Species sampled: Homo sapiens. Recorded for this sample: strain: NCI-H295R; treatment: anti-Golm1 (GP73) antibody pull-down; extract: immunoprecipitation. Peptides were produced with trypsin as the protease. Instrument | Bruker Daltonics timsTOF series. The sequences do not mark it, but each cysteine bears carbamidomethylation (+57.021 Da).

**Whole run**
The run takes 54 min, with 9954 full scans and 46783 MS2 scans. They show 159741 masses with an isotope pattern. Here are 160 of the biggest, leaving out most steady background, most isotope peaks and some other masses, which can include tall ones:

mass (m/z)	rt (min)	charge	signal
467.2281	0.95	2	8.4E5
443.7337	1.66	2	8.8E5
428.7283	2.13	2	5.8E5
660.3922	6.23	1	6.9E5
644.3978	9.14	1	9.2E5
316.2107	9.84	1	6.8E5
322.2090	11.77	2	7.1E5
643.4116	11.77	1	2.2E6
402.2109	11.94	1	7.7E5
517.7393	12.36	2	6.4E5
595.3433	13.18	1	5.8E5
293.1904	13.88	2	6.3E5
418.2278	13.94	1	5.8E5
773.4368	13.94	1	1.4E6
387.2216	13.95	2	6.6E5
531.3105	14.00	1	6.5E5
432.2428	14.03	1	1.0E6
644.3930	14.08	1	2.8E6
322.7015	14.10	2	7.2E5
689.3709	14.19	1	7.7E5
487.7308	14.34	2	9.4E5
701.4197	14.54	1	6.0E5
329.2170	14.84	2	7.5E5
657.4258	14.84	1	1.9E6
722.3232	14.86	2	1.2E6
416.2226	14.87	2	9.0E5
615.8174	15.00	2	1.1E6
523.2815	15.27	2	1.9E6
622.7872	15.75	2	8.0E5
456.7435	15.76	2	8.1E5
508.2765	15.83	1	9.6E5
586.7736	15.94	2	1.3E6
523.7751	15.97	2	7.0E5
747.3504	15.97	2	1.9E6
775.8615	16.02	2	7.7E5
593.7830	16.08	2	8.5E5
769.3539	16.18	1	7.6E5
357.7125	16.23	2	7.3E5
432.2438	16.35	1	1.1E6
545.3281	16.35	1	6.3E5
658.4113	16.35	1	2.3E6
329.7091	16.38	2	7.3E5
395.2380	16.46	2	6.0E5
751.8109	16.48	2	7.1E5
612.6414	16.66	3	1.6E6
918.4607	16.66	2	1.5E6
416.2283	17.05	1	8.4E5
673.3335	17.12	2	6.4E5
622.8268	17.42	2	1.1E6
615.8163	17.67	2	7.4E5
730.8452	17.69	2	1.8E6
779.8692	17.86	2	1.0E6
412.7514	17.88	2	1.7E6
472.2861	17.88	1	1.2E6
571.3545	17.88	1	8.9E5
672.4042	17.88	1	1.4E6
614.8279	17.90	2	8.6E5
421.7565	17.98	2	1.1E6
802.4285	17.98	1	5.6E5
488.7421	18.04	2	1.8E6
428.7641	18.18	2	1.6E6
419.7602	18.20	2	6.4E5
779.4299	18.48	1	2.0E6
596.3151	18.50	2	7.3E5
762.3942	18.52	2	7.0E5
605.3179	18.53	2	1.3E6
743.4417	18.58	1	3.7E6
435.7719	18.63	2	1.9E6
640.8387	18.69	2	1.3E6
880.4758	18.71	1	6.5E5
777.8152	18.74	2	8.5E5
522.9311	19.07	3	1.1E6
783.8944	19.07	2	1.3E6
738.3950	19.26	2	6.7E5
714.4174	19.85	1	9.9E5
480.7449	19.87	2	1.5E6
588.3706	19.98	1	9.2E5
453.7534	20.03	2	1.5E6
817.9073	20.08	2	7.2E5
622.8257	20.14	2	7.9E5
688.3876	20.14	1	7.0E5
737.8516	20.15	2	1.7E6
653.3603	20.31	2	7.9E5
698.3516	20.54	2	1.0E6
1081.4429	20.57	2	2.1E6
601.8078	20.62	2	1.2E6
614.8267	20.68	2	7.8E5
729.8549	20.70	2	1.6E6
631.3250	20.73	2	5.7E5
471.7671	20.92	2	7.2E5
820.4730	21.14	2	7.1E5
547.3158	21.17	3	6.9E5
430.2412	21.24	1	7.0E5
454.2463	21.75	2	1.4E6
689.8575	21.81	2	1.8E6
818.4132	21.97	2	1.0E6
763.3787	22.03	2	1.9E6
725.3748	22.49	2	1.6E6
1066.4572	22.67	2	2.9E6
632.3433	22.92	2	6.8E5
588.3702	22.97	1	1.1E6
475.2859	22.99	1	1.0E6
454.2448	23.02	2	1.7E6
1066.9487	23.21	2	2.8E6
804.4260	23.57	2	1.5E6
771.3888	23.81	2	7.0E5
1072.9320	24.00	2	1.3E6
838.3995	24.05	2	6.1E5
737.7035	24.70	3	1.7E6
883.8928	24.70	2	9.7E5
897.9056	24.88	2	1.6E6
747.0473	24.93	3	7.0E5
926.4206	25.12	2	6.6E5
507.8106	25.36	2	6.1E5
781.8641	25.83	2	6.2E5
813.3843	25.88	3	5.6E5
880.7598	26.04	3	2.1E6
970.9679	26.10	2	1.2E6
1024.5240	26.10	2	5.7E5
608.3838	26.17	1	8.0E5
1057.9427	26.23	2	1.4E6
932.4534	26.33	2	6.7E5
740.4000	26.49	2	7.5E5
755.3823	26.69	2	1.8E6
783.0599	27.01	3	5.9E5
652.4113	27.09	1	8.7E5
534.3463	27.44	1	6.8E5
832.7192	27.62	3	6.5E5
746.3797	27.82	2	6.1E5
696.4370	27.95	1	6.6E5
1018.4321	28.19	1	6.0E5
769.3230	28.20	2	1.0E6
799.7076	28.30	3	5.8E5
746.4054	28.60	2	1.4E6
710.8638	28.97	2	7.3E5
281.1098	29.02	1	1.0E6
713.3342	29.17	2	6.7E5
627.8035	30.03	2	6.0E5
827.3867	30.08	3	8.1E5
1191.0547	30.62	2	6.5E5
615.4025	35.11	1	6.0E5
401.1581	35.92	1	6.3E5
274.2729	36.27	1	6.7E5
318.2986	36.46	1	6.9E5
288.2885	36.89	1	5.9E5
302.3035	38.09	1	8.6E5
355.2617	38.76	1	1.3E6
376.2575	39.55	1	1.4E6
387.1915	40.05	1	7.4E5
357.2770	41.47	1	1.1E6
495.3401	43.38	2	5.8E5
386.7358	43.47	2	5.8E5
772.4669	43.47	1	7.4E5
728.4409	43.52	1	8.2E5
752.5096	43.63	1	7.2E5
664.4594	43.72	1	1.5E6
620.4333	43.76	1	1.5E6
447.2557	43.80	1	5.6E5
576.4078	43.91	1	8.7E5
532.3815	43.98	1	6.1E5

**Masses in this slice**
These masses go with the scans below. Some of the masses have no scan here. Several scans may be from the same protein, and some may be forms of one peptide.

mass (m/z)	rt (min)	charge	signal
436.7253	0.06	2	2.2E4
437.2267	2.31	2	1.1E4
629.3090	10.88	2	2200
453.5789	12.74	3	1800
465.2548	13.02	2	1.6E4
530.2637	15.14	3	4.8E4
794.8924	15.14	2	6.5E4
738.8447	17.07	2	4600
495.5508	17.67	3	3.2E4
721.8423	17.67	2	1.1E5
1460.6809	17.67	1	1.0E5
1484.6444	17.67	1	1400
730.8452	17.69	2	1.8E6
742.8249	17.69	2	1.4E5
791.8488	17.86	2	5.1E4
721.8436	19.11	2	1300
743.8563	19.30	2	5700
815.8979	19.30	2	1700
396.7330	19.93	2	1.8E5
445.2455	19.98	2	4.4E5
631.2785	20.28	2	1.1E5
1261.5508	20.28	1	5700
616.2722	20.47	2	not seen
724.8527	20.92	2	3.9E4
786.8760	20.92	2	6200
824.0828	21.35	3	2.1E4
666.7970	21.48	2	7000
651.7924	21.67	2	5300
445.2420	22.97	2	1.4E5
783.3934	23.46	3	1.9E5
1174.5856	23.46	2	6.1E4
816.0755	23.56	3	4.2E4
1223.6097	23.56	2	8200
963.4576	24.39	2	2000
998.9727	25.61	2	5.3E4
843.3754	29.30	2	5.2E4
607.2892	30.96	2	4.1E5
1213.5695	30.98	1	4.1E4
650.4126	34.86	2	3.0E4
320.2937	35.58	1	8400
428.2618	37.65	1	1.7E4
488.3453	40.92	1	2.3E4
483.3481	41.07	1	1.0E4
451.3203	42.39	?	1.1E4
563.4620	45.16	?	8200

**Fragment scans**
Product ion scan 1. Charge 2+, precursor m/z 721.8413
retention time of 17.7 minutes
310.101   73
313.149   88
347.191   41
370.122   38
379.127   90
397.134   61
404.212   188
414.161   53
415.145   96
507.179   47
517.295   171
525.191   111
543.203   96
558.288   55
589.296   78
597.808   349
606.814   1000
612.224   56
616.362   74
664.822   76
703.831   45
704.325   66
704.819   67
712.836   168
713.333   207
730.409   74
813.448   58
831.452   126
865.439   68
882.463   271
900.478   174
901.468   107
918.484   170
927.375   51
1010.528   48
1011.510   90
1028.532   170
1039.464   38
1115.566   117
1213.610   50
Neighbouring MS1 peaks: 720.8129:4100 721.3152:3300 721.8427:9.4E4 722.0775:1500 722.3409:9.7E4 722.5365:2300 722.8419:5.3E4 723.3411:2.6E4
Leading candidate: DDPSQS[Dehydrated]TNVLGEAK [likely]; else DDPSQST[Dehydrated]NVLGEAK [long shot]
The fragments leave the site open.
Source protein: Immunoglobulin G-binding protein A (spa, P38507, Staphylococcus aureus), a common contaminant
Labelled peaks for the leading candidate:
y12^2+ 606.814
y12-H2O^2+ 597.808
y9-H2O 882.463
precursor-NH3^2+ 713.333
y4 404.212
y9 900.478
y5 517.295
y10 1028.532
precursor-H2O^2+ 712.836
y8 831.452
y11 1115.566
b5-H2O 525.191
b4 415.145
b5 543.203
y10-NH3 1011.510
int PSQ 313.149
y6 616.362
y7 730.409
b3-H2O 310.101
b4-H2O 397.134
y8-H2O 813.448
b6 612.224
y11^2+ 558.288
y10-H2O 1010.528
y3 347.191
b10 1039.464

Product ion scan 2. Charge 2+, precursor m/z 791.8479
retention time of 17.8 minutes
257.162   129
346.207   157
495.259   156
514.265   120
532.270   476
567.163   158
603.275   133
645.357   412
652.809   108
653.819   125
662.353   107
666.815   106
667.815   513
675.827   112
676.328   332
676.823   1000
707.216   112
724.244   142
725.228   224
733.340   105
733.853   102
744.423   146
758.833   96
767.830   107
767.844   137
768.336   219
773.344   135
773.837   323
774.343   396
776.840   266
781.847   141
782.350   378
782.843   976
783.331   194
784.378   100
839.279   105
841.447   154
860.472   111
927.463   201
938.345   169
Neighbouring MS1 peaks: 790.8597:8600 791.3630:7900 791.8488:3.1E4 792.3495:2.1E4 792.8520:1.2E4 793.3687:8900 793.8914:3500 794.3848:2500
Leading candidate: DDPSQSANVLGEAQK with an aluminium ion in place of three protons (+23.958 Da) (unlocalised) [toss-up]
Source protein: Immunoglobulin G-binding protein A (spa, P38507, Staphylococcus aureus), a common contaminant, if the peptide is right
Labelled peaks:
precursor-H2O^2+ 782.843
y5 532.270
y6 645.357
b7 725.228
precursor-NH3^2+ 783.331
b9 938.345
b5 567.163
y3 346.207
y8-NH3 841.447
y7 744.423
y2-H2O 257.162
y5-H2O 514.265
b7-H2O 707.216
b8 839.279

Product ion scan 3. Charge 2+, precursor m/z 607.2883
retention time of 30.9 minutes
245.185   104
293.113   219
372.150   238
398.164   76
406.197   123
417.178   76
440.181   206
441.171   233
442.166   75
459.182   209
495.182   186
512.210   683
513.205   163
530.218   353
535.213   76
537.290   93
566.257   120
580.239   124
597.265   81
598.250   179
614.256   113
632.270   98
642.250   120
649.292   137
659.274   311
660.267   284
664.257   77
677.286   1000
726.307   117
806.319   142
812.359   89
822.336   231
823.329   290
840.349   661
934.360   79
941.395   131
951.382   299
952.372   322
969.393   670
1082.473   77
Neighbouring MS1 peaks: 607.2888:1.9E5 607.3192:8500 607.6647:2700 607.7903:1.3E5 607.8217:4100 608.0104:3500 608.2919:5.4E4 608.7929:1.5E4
Leading candidate: DQQSAFYEIL [near certain]
Source protein: Immunoglobulin G-binding protein A (spa, P38507, Staphylococcus aureus), a common contaminant
Labelled peaks:
b6 677.286
b5-H2O 512.210
b8 969.393
b7 840.349
b5 530.218
b8-NH3 952.372
b6-H2O 659.274
b8-H2O 951.382
b7-NH3 823.329
b3 372.150
b4-H2O 441.171
b7-H2O 822.336
int YE 293.113
b4 459.182
int FYE 440.181
a6 649.292
a8 941.395
int YEI 406.197
y2 245.185
y4 537.290
a7 812.359
b9 1082.473

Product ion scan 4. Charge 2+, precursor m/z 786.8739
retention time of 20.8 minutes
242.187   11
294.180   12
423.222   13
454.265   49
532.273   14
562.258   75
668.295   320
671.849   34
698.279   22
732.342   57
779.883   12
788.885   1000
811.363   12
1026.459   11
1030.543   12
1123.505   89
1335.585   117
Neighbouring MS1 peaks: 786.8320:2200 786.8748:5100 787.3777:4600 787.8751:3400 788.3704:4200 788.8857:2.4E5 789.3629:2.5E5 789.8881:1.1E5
Leading candidate: unknown

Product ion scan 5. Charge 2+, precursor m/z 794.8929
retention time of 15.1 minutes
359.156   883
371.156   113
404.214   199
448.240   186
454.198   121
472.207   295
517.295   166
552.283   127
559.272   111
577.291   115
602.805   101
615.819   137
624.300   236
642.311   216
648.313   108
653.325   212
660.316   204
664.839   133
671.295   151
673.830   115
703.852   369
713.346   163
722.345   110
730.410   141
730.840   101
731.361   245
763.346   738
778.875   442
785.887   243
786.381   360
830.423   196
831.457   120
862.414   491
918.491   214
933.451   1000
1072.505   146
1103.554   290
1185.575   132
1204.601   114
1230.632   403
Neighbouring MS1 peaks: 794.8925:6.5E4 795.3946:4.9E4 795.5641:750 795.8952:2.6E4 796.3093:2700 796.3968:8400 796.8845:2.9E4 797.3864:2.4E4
Leading candidate: KDDPSQSTNVLGEAK [near certain]
Source protein: Immunoglobulin G-binding protein A (spa, P38507, Staphylococcus aureus), a common contaminant
Labelled peaks:
b3 359.156
y12 1230.632
precursor-NH3^2+ 786.381
precursor-H2O^2+ 785.887
y9 918.491
y4 404.214
y5 517.295
b6 671.295
y7 730.410
y12^2+ 615.819
b11 1185.575
y8 831.457
b7-NH3^2+ 371.156
y14^2+ 730.840

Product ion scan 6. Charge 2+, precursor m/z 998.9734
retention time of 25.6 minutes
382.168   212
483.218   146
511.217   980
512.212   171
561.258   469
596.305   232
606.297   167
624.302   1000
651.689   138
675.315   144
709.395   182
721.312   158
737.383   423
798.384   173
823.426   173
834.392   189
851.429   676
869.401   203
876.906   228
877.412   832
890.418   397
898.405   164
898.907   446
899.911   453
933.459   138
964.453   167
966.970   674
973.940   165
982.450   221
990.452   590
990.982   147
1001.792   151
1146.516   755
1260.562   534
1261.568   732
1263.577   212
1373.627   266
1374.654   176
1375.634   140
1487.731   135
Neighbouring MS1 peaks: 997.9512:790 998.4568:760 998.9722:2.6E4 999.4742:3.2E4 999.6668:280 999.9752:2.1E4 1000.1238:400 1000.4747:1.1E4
Leading candidate: AFYEILNM[Oxidation]PNLNEEQR [likely]; else AFYEILNMP[Oxidation]NLNEEQR [long shot]
The fragments leave the site open.
Source protein: Immunoglobulin G-binding protein A (spa, P38507, Staphylococcus aureus), a common contaminant
Labelled peaks for the leading candidate:
b5 624.302
b4 511.217
y9 1146.516
y10 isotope 1261.568
b7 851.429
precursor-CH4SO^2+ 966.970
precursor-NH3^2+ 990.452
y10 1260.562
y4 561.258
b6 737.383
a5 596.305
y8-NH3 982.450
a6 709.395
b5-H2O 606.297

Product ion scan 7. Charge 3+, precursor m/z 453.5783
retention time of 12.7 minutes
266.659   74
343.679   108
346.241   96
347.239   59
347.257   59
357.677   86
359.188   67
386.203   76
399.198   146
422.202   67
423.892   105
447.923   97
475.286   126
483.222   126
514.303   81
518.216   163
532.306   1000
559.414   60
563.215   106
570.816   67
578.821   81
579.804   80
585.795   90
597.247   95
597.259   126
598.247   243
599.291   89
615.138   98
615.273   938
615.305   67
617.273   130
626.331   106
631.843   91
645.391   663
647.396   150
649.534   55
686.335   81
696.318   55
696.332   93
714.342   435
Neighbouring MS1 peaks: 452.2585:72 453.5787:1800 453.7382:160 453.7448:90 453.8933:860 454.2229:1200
Leading candidate: PSQSTNVLGEAKK [very likely]
Source protein: Immunoglobulin G-binding protein A (spa, P38507, Staphylococcus aureus), a common contaminant
Labelled peaks:
y5 532.306
b6 615.273
y6 645.391
b7 714.342
b6-NH3 598.247
y4 475.286
b5-H2O 483.222
b6-H2O 597.259
y3 346.241
b7-H2O 696.332
y5-H2O 514.303
y11-H2O^2+ 578.821
int GEAK 386.203
y5^2+ 266.659

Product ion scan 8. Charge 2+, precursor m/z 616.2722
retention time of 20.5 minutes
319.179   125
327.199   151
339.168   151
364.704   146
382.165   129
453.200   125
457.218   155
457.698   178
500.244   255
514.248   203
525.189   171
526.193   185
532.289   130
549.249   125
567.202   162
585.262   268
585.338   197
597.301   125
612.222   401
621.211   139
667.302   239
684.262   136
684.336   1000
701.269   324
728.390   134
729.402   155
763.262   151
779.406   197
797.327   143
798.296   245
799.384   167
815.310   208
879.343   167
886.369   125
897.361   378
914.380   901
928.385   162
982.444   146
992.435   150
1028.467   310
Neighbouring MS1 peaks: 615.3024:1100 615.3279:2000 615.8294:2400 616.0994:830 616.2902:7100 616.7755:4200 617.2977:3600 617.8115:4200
Leading candidate: DDPSQSANVLGE [toss-up]
Source protein: Immunoglobulin G-binding protein A (spa, P38507, Staphylococcus aureus), a common contaminant, if the peptide is right
Labelled peaks:
b9 914.380
b6-H2O 612.222
b9-NH3 897.361
b7 701.269
int PSQSAN 585.262
b8-NH3 798.296
b8 815.310
y5-NH3 514.248
b5-H2O 525.189
y8-H2O 799.384

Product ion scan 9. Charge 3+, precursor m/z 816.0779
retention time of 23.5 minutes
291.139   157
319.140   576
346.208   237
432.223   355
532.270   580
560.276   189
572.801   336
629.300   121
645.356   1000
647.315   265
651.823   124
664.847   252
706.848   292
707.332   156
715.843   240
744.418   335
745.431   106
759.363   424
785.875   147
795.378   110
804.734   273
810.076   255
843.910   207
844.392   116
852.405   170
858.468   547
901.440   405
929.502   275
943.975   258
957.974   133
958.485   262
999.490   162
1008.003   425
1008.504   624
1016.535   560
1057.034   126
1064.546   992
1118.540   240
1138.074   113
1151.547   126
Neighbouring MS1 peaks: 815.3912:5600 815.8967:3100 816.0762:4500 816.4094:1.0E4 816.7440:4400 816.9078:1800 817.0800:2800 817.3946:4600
Leading candidate: NGFIQSLKDDPSQSANVLGEAQK [near certain]
Source protein: Immunoglobulin G-binding protein A (spa, P38507, Staphylococcus aureus), a common contaminant
Labelled peaks:
y6 645.356
y20^2+ 1064.546
y19^2+ isotope 1008.504
y5 532.270
b3 319.140
y10 1016.535
y8 858.468
y19^2+ 1008.003
b14^2+ 759.363
b17^2+ 901.440
b4 432.223
y11^2+ 572.801
y7 744.418
b13-H2O^2+ 706.848
y9 929.502
b6 647.315
y18^2+ 943.975
precursor-H2O^3+ 810.076
y13^2+ 664.847
b13^2+ 715.843
b10 1118.540
y3 346.208
y16^2+ 843.910
b5 560.276
y19-NH3^2+ 999.490
a3 291.139
b13-NH3^2+ 707.332
b15-H2O^2+ 785.875
b18^2+ 957.974
b12^2+ 651.823
b6-H2O 629.300
y21^2+ 1138.074

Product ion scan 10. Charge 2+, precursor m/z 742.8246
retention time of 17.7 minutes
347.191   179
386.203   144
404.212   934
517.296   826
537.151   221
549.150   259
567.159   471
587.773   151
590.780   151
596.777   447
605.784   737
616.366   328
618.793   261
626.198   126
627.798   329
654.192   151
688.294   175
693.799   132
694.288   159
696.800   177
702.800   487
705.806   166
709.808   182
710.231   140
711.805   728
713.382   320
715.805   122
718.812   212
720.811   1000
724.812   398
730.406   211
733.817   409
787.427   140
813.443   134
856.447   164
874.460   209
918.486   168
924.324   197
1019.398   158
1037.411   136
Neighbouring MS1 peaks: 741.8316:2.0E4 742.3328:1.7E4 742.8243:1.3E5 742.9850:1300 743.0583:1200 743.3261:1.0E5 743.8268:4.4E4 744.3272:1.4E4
Relative to scan 5, this peptide measures about 104.14 Da lighter. Recurring here: that scan's y4, y5, y7 and y9. Moved by the same mass: that scan's b6 to 567.159 (b5 here).
Leading candidate: DDPSQSTNVLGEAK with an aluminium ion in place of three protons (+23.958 Da) (unlocalised) [very likely]
Source protein: Immunoglobulin G-binding protein A (spa, P38507, Staphylococcus aureus), a common contaminant
Labelled peaks:
y4 404.212
y5 517.296
b5 567.159
precursor-H2O^2+ 733.817
y6 616.366
y7-NH3 713.382
b5-H2O 549.150
y7 730.406
y3 347.191
y9 918.486
b6 654.192
y4-H2O 386.203
y8-H2O 813.443
a6 626.198

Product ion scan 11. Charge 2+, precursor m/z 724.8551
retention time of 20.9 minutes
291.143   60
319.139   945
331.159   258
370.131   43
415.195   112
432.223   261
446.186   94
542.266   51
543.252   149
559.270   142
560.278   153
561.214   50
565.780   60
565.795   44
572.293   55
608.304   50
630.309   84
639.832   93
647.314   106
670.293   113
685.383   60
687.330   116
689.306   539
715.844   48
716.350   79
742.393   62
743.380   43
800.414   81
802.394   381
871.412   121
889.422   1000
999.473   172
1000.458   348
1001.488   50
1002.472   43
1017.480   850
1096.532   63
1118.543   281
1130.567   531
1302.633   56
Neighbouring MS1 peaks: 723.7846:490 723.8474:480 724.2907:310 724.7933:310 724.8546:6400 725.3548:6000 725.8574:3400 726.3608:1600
Compared with scan 9, this peptide measures about 997.52 Da lighter. Shared peaks include that scan's b3, b4, b5, b6 and b10.
Leading candidate: NGFIQSLKDDPSQ [near certain]
Source protein: Immunoglobulin G-binding protein A (spa, P38507, Staphylococcus aureus), a common contaminant
Labelled peaks:
y8 889.422
b3 319.139
y9 1017.480
y6 689.306
y10 1130.567
y7 802.394
y9-NH3 1000.458
b10 1118.543
b4 432.223
y3 331.159
y9-H2O 999.473
b5 560.278
b5-NH3 543.252
y8-H2O 871.412
b4-NH3 415.195
b6 647.314
y4 446.186
y11-H2O^2+ 630.309
precursor-H2O^2+ isotope 716.350
b7-H2O 742.393
a3 291.143
b12 1302.633
b5-H2O 542.266
y5 561.214
b11^2+ 608.304
precursor-H2O^2+ 715.844

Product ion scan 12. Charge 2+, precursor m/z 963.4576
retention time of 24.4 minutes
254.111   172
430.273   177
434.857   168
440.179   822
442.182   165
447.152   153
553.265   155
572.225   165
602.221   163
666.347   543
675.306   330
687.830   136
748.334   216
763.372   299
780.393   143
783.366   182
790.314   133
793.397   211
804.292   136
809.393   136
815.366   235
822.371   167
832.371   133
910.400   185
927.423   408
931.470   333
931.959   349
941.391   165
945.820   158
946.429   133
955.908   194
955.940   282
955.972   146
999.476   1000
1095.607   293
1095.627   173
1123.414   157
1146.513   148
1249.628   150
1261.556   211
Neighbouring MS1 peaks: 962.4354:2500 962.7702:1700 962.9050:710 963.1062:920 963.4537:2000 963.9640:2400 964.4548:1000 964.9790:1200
Leading candidate: FYEILNM[Oxidation]PNLNEEQR [likely]
Source protein: Immunoglobulin G-binding protein A (spa, P38507, Staphylococcus aureus), a common contaminant, if the peptide is right
Labelled peaks:
y8 999.476
b3 440.179
b5 666.347
b7 927.423
y5 675.306
b6-NH3 763.372
b7-NH3 910.400
b4 553.265
y9 1146.513
b6 780.393

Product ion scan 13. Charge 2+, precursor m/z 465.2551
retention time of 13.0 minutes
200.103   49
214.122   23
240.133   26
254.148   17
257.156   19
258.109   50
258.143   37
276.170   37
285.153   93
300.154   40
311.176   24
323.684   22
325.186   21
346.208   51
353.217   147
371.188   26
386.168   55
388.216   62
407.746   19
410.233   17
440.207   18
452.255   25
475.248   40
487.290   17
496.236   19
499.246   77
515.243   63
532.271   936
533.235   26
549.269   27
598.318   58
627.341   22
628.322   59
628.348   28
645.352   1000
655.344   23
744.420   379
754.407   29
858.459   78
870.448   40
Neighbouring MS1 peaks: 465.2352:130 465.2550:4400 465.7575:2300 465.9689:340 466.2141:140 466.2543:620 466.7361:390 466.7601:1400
Compared with scan 9, this peptide measures about 1516.72 Da lighter. Shared peaks include that scan's y3, y5, y6, y7 and y8.
Leading candidate: ANVLGEAQK [near certain]
Source protein: Immunoglobulin G-binding protein A (spa, P38507, Staphylococcus aureus), a common contaminant
Labelled peaks:
y6 645.352
y5 532.271
y7 744.420
b3 285.153
y8 858.459
y5-NH3 515.243
y6-NH3 628.322
y3 346.208
int GEA 258.109
int AQ 200.103
int LGE 300.154
y4 475.248
y2-NH3 258.143
int LGEA 371.188
b7 655.344
y6-H2O 627.341
a3 257.156

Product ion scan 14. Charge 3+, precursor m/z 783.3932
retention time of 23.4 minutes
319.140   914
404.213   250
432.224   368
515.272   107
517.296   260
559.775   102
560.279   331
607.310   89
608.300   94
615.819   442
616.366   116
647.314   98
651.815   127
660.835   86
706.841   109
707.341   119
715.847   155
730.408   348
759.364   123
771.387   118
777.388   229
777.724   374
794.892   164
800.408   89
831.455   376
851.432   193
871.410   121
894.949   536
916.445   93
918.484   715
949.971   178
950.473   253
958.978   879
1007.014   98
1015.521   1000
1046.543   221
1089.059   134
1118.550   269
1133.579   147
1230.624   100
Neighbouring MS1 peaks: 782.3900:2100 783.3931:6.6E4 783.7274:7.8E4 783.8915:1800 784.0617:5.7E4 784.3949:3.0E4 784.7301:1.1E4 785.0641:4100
Against scan 5, the neutral mass is about 759.39 Da heavier. The peaks in common include that scan's y4, y5, y7, y8, y9, y12 and y12^2+. Moved by the same mass: scan 5's b3 to 1118.550 (b10 here).
Leading candidate: NGFIQSLKDDPSQSTNVLGEAK [near certain]
Source protein: Immunoglobulin G-binding protein A (spa, P38507, Staphylococcus aureus), a common contaminant
Labelled peaks:
y19^2+ 1015.521
b3 319.140
y18^2+ 958.978
y9 918.484
y17^2+ 894.949
y12^2+ 615.819
y8 831.455
precursor-NH3^3+ 777.724
b4 432.224
y7 730.408
b5 560.279
b10 1118.550
y5 517.296
y18-NH3^2+ 950.473
y4 404.213
precursor-H2O^3+ 777.388
y10 1046.543
y16^2+ 851.432
y18-H2O^2+ 949.971
y15^2+ 794.892
b13^2+ 715.847
y11 1133.579
y20^2+ 1089.059
b12^2+ 651.815
b14^2+ 759.364
b13-NH3^2+ 707.341
y6 616.366
b13-H2O^2+ 706.841
b10^2+ 559.775
y12 1230.624
b6 647.314
y19-NH3^2+ 1007.014
b11^2+ 608.300
b17^2+ 916.445
y12-NH3^2+ 607.310

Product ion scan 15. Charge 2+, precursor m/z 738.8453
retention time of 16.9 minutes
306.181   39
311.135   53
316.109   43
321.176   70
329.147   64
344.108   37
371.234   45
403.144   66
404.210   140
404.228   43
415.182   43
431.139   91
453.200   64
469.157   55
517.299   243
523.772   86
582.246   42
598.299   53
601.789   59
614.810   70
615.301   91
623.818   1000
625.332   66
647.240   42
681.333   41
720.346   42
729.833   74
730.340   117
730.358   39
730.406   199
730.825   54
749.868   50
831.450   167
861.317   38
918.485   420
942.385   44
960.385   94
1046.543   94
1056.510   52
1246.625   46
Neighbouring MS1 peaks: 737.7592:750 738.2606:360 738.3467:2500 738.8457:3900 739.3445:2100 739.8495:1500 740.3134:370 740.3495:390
Against scan 10, the neutral mass is about 7.96 Da lighter. The peaks in common include that scan's y4, y5, y7 and y9.
Leading candidate: DDP[Oxidation]SQSTNVLGEAK [very likely]
Source protein: Immunoglobulin G-binding protein A (spa, P38507, Staphylococcus aureus), a common contaminant
Labelled peaks:
y12^2+ 623.818
y9 918.485
y5 517.299
y7 730.406
y8 831.450
y4 404.210
precursor-NH3^2+ 730.340
b9 960.385
y10 1046.543
b4 431.139
y12-NH3^2+ 615.301
y10^2+ 523.772
precursor-H2O^2+ 729.833
y12-H2O^2+ 614.810
a4 403.144
y12 1246.625
b9-H2O 942.385
a3 316.109
y13^2+ 681.333
b8 861.317
b3 344.108

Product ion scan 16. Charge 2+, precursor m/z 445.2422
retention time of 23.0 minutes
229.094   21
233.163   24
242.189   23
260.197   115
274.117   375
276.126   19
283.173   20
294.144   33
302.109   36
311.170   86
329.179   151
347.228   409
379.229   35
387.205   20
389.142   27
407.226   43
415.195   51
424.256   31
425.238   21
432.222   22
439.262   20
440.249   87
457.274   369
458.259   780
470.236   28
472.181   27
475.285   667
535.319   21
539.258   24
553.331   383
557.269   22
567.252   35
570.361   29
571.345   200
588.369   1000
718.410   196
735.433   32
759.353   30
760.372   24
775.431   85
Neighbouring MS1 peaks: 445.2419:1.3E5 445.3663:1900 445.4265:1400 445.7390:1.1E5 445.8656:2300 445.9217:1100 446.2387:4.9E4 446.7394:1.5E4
Leading candidate: N[Ammonia-loss]GFIQSLK [long shot]; else NGFIQ[Ammonia-loss]SLK [long shot]
The fragments leave the site open.
Source protein: Immunoglobulin G-binding protein A (spa, P38507, Staphylococcus aureus), a common contaminant, if the peptide is right
Labelled peaks for the leading candidate:
y5 588.369
y4-NH3 458.259
y4 475.285
y3 347.228
a3 274.117
y4-H2O 457.274
y5-NH3 571.345
y6-NH3 718.410
int IQS 329.179
y2 260.197
int IQS-H2O 311.170
y7-NH3 775.431
b4 415.195
b3 302.109
y6 735.433
y5-H2O 570.361

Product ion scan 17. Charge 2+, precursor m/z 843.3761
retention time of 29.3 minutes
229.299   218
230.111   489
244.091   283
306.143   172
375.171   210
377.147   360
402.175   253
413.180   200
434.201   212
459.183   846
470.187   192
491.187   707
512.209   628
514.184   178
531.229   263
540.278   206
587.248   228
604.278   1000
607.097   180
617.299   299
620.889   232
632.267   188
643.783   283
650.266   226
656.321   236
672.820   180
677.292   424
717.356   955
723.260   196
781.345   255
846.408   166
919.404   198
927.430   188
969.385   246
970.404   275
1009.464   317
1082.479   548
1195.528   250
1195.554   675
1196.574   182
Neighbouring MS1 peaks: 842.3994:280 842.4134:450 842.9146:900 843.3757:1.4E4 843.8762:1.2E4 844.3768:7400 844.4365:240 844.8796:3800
Against scan 3, the neutral mass is about 472.18 Da heavier. Recurring here: that scan's b4, b6, b8 and b9. Moved by the same mass: scan 3's y2 to 717.356 (y6 here), y4 to 1009.464 (y8 here).
Leading candidate: DQQSAFYEILNM[Oxidation]PN [near certain]
Source protein: Immunoglobulin G-binding protein A (spa, P38507, Staphylococcus aureus), a common contaminant
Labelled peaks:
y5 604.278
y6 717.356
b4 459.183
y4 491.187
b10 1195.554
b5-H2O 512.209
b9 1082.479
y2 230.111
b6 677.292
y3 377.147
y8 1009.464
b2 244.091
b8 969.385
y5-NH3 587.248
int QSAF 434.201
int LNM[Oxidation] 375.171
y5-CH4SO 540.278
int SAF 306.143
y7 846.408

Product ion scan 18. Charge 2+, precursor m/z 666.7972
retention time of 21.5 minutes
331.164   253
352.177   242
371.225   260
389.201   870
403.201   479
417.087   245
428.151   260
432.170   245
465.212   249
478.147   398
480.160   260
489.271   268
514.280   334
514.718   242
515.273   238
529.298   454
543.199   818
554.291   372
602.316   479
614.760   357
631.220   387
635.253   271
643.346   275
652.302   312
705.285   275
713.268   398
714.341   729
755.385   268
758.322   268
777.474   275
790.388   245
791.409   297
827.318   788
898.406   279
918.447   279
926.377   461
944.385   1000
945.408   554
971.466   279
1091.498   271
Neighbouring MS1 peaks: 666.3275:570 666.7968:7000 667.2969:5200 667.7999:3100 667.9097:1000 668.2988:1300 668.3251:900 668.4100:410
Leading candidate: DDPSQSTNVLGEA [likely]
Source protein: Immunoglobulin G-binding protein A (spa, P38507, Staphylococcus aureus), a common contaminant, if the peptide is right
Labelled peaks:
b9 944.385
y4 389.201
b5 543.199
b8-H2O 827.318
y6 602.316
b9-H2O 926.377
b7-H2O 713.268
y9 918.447
y8 790.388

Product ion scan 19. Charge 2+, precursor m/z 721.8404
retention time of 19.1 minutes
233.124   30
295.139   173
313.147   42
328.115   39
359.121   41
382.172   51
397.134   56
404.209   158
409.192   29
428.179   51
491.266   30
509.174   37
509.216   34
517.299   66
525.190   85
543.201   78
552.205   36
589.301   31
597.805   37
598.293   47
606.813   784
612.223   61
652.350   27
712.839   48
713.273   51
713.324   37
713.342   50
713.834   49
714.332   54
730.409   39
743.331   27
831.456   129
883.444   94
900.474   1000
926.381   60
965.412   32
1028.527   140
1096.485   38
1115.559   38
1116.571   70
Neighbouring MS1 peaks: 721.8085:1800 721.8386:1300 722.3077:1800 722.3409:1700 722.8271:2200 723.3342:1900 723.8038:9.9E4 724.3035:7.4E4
Relative to scan 15, this peptide measures about 34.01 Da lighter. Recurring here: that scan's y4, y5, y7 and y8. Shifted by that mass, divided by the ion's charge: scan 15's b9 to 926.381, y12^2+ to 606.813.
Leading candidate: DDPSQS[Dehydrated]TNVLGEAK [very likely]
Source protein: Immunoglobulin G-binding protein A (spa, P38507, Staphylococcus aureus), a common contaminant
Labelled peaks:
y9 900.474
y12^2+ 606.813
int PSQ-H2O 295.139
y4 404.209
y10 1028.527
y8 831.456
y9-NH3 883.444
b5-H2O 525.190
b5 543.201
y5 517.299
b6 612.223
b9 926.381
b4-H2O 397.134
b7 713.273
int PSQS[Dehydrated] 382.172
int DPSQ 428.179
precursor-H2O^2+ isotope 713.342
precursor-H2O^2+ 712.839
y12-NH3^2+ 598.293
int PSQ 313.147
b3 328.115
y7 730.409
b11 1096.485
y11 1115.559
y12-H2O^2+ 597.805
precursor-NH3^2+ 713.324

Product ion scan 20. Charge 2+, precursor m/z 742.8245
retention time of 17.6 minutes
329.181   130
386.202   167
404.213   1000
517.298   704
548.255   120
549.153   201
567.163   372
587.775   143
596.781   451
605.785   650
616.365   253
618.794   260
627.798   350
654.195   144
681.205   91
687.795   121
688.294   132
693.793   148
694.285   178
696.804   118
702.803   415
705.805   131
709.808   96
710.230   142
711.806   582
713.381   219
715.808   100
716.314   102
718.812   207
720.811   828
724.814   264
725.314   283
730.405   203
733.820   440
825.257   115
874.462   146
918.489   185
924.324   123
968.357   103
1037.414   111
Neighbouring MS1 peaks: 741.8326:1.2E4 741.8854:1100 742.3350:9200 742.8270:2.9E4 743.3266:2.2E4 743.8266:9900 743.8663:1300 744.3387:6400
Leading candidate: DDPSQSTNVLGEAK with an aluminium ion in place of three protons (+23.958 Da) (unlocalised) [toss-up]
Source protein: Immunoglobulin G-binding protein A (spa, P38507, Staphylococcus aureus), a common contaminant, if the peptide is right
Labelled peaks:
y4 404.213
y5 517.298
precursor-H2O^2+ 733.820
b5 567.163
y6 616.365
y7-NH3 713.381
y7 730.405
b5-H2O 549.153
y9 918.489
y4-H2O 386.202
b6 654.195
y3-H2O 329.181
b9 968.357

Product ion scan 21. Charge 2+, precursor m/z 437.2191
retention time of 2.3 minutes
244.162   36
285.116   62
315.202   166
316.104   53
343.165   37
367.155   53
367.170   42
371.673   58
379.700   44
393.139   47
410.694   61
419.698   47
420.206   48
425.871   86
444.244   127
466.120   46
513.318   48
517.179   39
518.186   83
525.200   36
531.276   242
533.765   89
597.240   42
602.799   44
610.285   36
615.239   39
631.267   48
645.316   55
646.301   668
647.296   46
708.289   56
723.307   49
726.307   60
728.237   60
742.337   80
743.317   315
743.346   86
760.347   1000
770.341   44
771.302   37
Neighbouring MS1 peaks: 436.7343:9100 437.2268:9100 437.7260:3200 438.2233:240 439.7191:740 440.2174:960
Leading candidate: LNDSQ[Deamidated]APK [near certain]
Source protein: Immunoglobulin G-binding protein A (spa, P38507, Staphylococcus aureus), a common contaminant
Labelled peaks:
y7 760.347
y6 646.301
y7-NH3 743.317
y5 531.276
y3 315.202
y4 444.244
y7-H2O 742.337
y7-H2O^2+ 371.673
y2 244.162

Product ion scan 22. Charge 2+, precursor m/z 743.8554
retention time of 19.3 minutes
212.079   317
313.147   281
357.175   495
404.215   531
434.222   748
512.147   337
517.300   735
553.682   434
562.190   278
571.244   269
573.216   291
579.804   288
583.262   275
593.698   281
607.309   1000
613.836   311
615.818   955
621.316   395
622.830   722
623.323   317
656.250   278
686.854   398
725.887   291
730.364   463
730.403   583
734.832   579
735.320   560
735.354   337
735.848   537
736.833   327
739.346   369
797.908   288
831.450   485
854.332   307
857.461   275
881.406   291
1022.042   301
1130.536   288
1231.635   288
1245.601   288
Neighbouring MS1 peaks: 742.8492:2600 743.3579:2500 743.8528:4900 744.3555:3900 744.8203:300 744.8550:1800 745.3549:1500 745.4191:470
Leading candidate: [Delta:H(2)C(2)]-DDPSQSTNVLGEAK [long shot]
Source protein: Immunoglobulin G-binding protein A (spa, P38507, Staphylococcus aureus), a common contaminant, if the peptide is right
Labelled peaks:
y12-NH3^2+ 607.309
y12^2+ 615.818
y5 517.300
y7 730.403
y4 404.215
y8 831.450
precursor-NH3^2+ 735.354
b8-NH3 854.332
int PSQ 313.147
b6 656.250

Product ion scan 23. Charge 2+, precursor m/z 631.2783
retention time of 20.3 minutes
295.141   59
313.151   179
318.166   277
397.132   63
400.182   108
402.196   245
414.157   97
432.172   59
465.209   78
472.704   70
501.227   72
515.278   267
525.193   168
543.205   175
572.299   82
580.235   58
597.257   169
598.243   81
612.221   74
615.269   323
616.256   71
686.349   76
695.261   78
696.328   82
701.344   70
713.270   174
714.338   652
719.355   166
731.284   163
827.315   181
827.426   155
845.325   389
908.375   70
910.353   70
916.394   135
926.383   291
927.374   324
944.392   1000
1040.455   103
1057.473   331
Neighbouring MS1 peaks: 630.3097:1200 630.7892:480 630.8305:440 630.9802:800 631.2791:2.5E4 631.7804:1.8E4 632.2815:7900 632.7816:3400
Leading candidate: DDPSQSTNVLGE [very likely]
Source protein: Immunoglobulin G-binding protein A (spa, P38507, Staphylococcus aureus), a common contaminant
Labelled peaks:
b9 944.392
b8 845.325
b10 1057.473
b9-NH3 927.374
int PSQSTN 615.269
b9-H2O 926.383
y3 318.166
int STNV 402.196
b8-H2O 827.315
int PSQ 313.151
b5 543.205
b7-H2O 713.270
b5-H2O 525.193
y7 719.355
b7 731.284
a9 916.394
int PSQS 400.182
b10-NH3 1040.455
b6-H2O 612.221
int PSQST 501.227
y7-H2O 701.344
b4-H2O 397.132
int PSQ-H2O 295.141

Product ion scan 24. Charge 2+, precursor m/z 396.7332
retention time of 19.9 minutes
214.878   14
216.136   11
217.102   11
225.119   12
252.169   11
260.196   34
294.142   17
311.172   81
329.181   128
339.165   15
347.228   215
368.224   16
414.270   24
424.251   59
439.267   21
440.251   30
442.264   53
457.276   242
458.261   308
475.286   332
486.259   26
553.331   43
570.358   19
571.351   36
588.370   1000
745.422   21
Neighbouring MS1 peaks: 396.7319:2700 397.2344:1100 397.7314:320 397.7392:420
Leading candidate: GFIQSLK [near certain]
Source protein: Immunoglobulin G-binding protein A (spa, P38507, Staphylococcus aureus), a common contaminant
Labelled peaks:
y5 588.370
y4 475.286
y4-NH3 458.261
y4-H2O 457.276
y3 347.228
int IQS 329.181
int IQS-H2O 311.172
int IQSL 442.264
y2 260.196
y5-H2O 570.358
y6^2+ 368.224

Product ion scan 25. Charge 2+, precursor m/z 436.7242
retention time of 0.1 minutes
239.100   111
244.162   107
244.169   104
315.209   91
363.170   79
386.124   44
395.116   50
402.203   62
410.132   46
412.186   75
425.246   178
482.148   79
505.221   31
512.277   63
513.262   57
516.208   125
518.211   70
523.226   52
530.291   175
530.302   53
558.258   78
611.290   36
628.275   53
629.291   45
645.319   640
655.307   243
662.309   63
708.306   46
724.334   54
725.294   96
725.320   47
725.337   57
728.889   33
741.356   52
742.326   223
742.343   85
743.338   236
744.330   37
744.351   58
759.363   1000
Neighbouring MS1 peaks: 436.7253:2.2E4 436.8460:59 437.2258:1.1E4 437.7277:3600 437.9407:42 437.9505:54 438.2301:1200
Compared with scan 21, the neutral mass is about 0.99 Da lighter. Shared peaks include that scan's y2. Shifted by that mass: scan 21's y5 to 530.291, y6 to 645.319, y7 to 759.363.
Leading candidate: LNDSQAPK [near certain]
Source protein: Immunoglobulin G-binding protein A (spa, P38507, Staphylococcus aureus), a common contaminant
Labelled peaks:
y7 759.363
y6 645.319
y5 530.291
y2 244.169
y7-NH3 742.343
b5 558.258
b4-H2O 412.186
y5-H2O 512.277
y5-NH3 513.262
y7-H2O 741.356
b6 629.291
b6-H2O 611.290

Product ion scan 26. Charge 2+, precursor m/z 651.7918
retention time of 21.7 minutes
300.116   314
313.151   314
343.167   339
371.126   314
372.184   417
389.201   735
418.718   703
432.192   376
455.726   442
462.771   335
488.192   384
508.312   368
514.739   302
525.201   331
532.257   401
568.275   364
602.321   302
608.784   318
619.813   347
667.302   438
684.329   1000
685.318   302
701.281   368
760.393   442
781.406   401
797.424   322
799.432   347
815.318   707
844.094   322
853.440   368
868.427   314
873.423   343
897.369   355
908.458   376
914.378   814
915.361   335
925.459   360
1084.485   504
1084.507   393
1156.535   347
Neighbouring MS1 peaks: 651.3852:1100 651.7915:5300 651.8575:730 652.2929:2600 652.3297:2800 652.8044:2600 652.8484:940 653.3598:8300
Leading candidate: DDPSQSANVLGEA [likely]
Source protein: Immunoglobulin G-binding protein A (spa, P38507, Staphylococcus aureus), a common contaminant, if the peptide is right
Labelled peaks:
b9 914.378
y4 389.201
b8 815.318
b11 1084.485
y8 760.393
b7 701.281
b9-NH3 897.369
b5-H2O 525.201
a3 300.116
int PSQ 313.151
y6 602.321

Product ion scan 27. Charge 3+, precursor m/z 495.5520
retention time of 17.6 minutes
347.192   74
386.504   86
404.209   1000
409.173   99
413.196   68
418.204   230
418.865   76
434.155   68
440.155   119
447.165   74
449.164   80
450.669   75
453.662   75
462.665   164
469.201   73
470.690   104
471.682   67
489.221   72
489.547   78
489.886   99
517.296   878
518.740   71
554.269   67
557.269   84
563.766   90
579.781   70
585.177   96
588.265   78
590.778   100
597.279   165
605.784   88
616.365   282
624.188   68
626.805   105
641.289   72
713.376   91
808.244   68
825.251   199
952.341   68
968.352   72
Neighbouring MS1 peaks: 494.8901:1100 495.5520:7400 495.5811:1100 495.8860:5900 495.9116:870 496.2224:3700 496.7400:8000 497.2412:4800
Leading candidate: DDPSQSTNVLGEAK with an aluminium ion in place of three protons (+23.958 Da); the site is not settled [toss-up]
Source protein: Immunoglobulin G-binding protein A (spa, P38507, Staphylococcus aureus), a common contaminant, if the peptide is right
Labelled peaks:
y4 404.209
y5 517.296
y6 616.365
y7-NH3 713.376
precursor-H2O^3+ 489.547
y3 347.192
b9 968.352

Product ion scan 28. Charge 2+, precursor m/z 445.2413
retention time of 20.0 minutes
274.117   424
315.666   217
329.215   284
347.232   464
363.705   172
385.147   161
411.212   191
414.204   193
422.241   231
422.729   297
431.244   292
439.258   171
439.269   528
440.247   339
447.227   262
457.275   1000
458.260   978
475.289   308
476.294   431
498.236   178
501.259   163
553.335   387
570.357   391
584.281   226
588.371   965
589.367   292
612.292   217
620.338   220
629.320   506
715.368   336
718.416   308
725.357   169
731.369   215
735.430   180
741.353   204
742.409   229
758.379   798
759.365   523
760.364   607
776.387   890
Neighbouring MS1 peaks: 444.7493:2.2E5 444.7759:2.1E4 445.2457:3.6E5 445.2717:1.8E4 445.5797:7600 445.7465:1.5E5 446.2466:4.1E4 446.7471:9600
Leading candidate: unassigned

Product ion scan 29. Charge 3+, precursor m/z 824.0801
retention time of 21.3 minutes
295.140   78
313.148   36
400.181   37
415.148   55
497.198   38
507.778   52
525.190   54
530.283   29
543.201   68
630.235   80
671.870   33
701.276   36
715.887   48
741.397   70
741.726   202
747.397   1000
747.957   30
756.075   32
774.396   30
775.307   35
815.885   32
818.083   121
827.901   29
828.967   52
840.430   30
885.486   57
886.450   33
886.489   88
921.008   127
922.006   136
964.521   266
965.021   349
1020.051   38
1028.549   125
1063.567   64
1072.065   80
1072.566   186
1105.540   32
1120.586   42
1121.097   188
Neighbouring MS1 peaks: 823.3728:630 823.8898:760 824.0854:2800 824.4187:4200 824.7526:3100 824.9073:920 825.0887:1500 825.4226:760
Leading candidate: DDPSQSTNVLGE[Methyl]AKKLNESQAPK [long shot]
Source protein: Immunoglobulin G-binding protein A (spa, P38507, Staphylococcus aureus), a common contaminant, if the peptide is right
Labelled peaks:
y21^3+ 747.397
y18^2+ isotope 965.021
y18^2+ 964.521
y20^2+ isotope 1072.566
y17^2+ 921.008
y19^2+ 1028.549
precursor-H2O^3+ 818.083
b6 630.235
y20^2+ 1072.065
int PSQ-H2O 295.140
b5 543.201
y20-NH3^2+ 1063.567
b4 415.148
b5-H2O 525.190
y9^2+ 507.778
y21^2+ 1120.586
y19-NH3^2+ 1020.051
int PSQS 400.181
int PSQ 313.148
y8 886.450
b21-NH3^2+ 1105.540
b16-H2O^2+ 840.430
y5 530.283

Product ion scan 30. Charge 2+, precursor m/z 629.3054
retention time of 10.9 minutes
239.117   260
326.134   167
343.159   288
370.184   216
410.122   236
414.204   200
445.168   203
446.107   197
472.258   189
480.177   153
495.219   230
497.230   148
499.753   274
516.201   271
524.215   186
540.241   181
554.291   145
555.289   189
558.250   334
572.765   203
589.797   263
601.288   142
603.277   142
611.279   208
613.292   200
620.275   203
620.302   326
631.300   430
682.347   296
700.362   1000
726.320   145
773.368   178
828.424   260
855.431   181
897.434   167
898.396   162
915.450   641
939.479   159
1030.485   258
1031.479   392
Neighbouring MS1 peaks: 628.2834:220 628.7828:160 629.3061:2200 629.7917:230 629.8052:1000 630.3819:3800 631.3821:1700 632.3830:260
Compared with scan 25, this peptide measures about 385.16 Da heavier. Shared peaks include that scan's b5. Shifted by that mass: that scan's y5 to 915.450 (y9 here), y6 to 1030.485 (y10 here).
Leading candidate: LNDSQAPKADAQ [likely]
Source protein: Immunoglobulin G-binding protein A (spa, P38507, Staphylococcus aureus), a common contaminant, if the peptide is right
Labelled peaks:
y7 700.362
y9 915.450
b5 558.250
precursor-H2O^2+ 620.302
y7-H2O 682.347
b3 343.159
y8 828.424
y10 1030.485
b6-H2O 611.279
int NDSQ 445.168
y11^2+ 572.765
b5-H2O 540.241
b3-NH3 326.134
y9-H2O 897.434

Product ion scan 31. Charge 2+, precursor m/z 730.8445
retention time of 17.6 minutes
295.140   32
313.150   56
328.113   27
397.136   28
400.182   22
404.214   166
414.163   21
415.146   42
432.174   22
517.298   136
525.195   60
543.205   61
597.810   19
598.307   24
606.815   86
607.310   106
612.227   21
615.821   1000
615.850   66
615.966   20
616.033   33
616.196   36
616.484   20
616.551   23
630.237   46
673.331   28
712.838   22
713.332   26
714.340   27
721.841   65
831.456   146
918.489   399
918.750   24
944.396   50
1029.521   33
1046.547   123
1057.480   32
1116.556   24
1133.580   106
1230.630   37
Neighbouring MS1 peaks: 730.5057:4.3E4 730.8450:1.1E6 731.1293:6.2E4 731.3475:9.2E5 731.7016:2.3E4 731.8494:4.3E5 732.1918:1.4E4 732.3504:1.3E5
Compared with scan 15, this peptide measures about 16.00 Da lighter. Shared peaks include scan 15's y4, y5, y8, y9 and y10. Shifted by that mass, divided by the ion's charge: scan 15's b3 to 328.113, b4 to 415.146, b9 to 944.396, y12 to 1230.630, y12^2+ to 615.821.
Leading candidate: DDPSQSTNVLGEAK [near certain]
Source protein: Immunoglobulin G-binding protein A (spa, P38507, Staphylococcus aureus), a common contaminant
Labelled peaks:
y12^2+ 615.821
y9 918.489
y4 404.214
y8 831.456
y5 517.298
y10 1046.547
y11 1133.580
y12-NH3^2+ 607.310
y12-H2O^2+ 606.815
precursor-H2O^2+ 721.841
b5 543.205
b5-H2O 525.195
int PSQ 313.150
b9 944.396
b6 630.237
b4 415.146
y12 1230.630
y10-NH3 1029.521
b10 1057.480
int PSQ-H2O 295.140
b4-H2O 397.136
y13^2+ 673.331
b3 328.113
y11-NH3 1116.556
int PSQS 400.182
b6-H2O 612.227

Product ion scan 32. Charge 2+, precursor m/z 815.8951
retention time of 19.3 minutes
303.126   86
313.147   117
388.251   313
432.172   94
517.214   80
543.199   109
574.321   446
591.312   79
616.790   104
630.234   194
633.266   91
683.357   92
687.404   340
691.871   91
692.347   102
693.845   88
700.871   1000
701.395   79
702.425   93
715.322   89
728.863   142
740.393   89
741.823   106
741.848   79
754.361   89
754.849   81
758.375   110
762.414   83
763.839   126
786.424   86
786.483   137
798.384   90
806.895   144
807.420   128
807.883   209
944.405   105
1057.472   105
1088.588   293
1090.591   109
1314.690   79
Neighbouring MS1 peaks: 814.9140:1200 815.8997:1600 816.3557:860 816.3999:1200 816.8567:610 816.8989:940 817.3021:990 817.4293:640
Compared with scan 31, this peptide measures about 170.10 Da heavier. Shared peaks include that scan's b5, b6, b9 and b10. Moved by the same mass, divided by the ion's charge: scan 31's y4 to 574.321 (y5 here), y5 to 687.404 (y6 here), y9 to 1088.588 (y10 here), y12^2+ to 700.871 (y13^2+ here), y13^2+ to 758.375 (y14^2+ here).
Leading candidate: DDPSQSTNVLGEAK[Acetyl]K [very likely]; else DDPSQSTNVLGEAKK[Acetyl] [long shot]
The fragments leave the site open.
Source protein: Immunoglobulin G-binding protein A (spa, P38507, Staphylococcus aureus), a common contaminant
Labelled peaks for the leading candidate:
y13^2+ 700.871
y5 574.321
y6 687.404
y3 388.251
y10 1088.588
b6 630.234
precursor-H2O^2+ 806.895
y7 786.483
int PSQ 313.147
y14^2+ 758.375
b5 543.199
b9 944.405
b10 1057.472
y13-NH3^2+ 692.347
y13-H2O^2+ 691.871
int SQS 303.126

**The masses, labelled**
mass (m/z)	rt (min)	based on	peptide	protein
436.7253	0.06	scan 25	LNDSQAPK	spa of Staphylococcus aureus, a contaminant
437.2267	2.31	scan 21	LNDSQ[Deamidated]APK	spa of Staphylococcus aureus, a contaminant
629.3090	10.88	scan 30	LNDSQAPKADAQ (uncertain)	spa of Staphylococcus aureus, a contaminant, if the peptide is right
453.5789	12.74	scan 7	PSQSTNVLGEAKK	spa of Staphylococcus aureus, a contaminant
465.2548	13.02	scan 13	ANVLGEAQK	spa of Staphylococcus aureus, a contaminant
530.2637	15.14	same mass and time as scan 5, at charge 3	KDDPSQSTNVLGEAK	spa of Staphylococcus aureus, a contaminant
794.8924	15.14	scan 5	KDDPSQSTNVLGEAK	spa of Staphylococcus aureus, a contaminant
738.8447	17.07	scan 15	DDP[Oxidation]SQSTNVLGEAK	spa of Staphylococcus aureus, a contaminant
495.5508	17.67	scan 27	DDPSQSTNVLGEAK with an aluminium ion in place of three protons (+23.958 Da) (unlocalised) (only a guess)	spa of Staphylococcus aureus, a contaminant, if the peptide is right
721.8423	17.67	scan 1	DDPSQS[Dehydrated]TNVLGEAK (site uncertain)	spa of Staphylococcus aureus, a contaminant
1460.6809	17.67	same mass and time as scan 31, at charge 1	DDPSQSTNVLGEAK	spa of Staphylococcus aureus, a contaminant
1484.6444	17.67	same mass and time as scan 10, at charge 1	DDPSQSTNVLGEAK and an aluminium ion in place of three protons (+23.958 Da), position not fixed by the fragments	spa of Staphylococcus aureus, a contaminant
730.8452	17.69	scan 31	DDPSQSTNVLGEAK	spa of Staphylococcus aureus, a contaminant
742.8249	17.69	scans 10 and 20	DDPSQSTNVLGEAK, carrying an aluminium ion in place of three protons (+23.958 Da) at an undetermined site	spa of Staphylococcus aureus, a contaminant
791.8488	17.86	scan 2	DDPSQSANVLGEAQK plus an aluminium ion in place of three protons (+23.958 Da), site not determined (only a guess)	spa of Staphylococcus aureus, a contaminant, if the peptide is right
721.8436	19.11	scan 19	DDPSQS[Dehydrated]TNVLGEAK	spa of Staphylococcus aureus, a contaminant
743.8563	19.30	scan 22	[Delta:H(2)C(2)]-DDPSQSTNVLGEAK (only a guess)	spa of Staphylococcus aureus, a contaminant, if the peptide is right
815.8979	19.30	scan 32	DDPSQSTNVLGEAK[Acetyl]K (site uncertain)	spa of Staphylococcus aureus, a contaminant
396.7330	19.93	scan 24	GFIQSLK	spa of Staphylococcus aureus, a contaminant
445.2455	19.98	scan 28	unknown	-
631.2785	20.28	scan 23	DDPSQSTNVLGE	spa of Staphylococcus aureus, a contaminant
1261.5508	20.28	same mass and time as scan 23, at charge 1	DDPSQSTNVLGE	spa of Staphylococcus aureus, a contaminant
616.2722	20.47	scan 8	DDPSQSANVLGE (uncertain)	spa of Staphylococcus aureus, a contaminant, if the peptide is right
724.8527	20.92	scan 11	NGFIQSLKDDPSQ	spa of Staphylococcus aureus, a contaminant
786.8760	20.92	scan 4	unknown	-
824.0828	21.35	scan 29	DDPSQSTNVLGE[Methyl]AKKLNESQAPK (only a guess)	spa of Staphylococcus aureus, a contaminant, if the peptide is right
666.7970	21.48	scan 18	DDPSQSTNVLGEA (uncertain)	spa of Staphylococcus aureus, a contaminant, if the peptide is right
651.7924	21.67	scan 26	DDPSQSANVLGEA (uncertain)	spa of Staphylococcus aureus, a contaminant, if the peptide is right
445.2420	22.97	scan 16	N[Ammonia-loss]GFIQSLK (only a guess)	spa of Staphylococcus aureus, a contaminant, if the peptide is right
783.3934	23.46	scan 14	NGFIQSLKDDPSQSTNVLGEAK	spa of Staphylococcus aureus, a contaminant
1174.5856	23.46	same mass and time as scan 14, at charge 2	NGFIQSLKDDPSQSTNVLGEAK	spa of Staphylococcus aureus, a contaminant
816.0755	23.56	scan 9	NGFIQSLKDDPSQSANVLGEAQK	spa of Staphylococcus aureus, a contaminant
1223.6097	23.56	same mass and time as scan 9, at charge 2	NGFIQSLKDDPSQSANVLGEAQK	spa of Staphylococcus aureus, a contaminant
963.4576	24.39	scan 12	FYEILNM[Oxidation]PNLNEEQR (uncertain)	spa of Staphylococcus aureus, a contaminant, if the peptide is right
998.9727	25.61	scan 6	AFYEILNM[Oxidation]PNLNEEQR (site uncertain)	spa of Staphylococcus aureus, a contaminant
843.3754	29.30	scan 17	DQQSAFYEILNM[Oxidation]PN	spa of Staphylococcus aureus, a contaminant
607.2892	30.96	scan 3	DQQSAFYEIL	spa of Staphylococcus aureus, a contaminant
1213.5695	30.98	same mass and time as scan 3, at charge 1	DQQSAFYEIL	spa of Staphylococcus aureus, a contaminant
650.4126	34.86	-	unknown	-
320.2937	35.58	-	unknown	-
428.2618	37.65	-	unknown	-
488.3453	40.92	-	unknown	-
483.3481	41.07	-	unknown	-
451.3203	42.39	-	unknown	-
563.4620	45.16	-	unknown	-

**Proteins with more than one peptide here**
- Scans 1, 3, 5, 6, 7, 9, 10, 11, 13, 14, 15, 17, 19, 21, 23, 24, 25, 31 and 32: 14 peptides of Immunoglobulin G-binding protein A (spa, P38507, Staphylococcus aureus), a common contaminant. These scans cover residues 62-92 and 103-145 of its 508 residues. Scans 2, 8, 12, 16, 18, 20, 22, 26, 27, 29 and 30 may belong here too.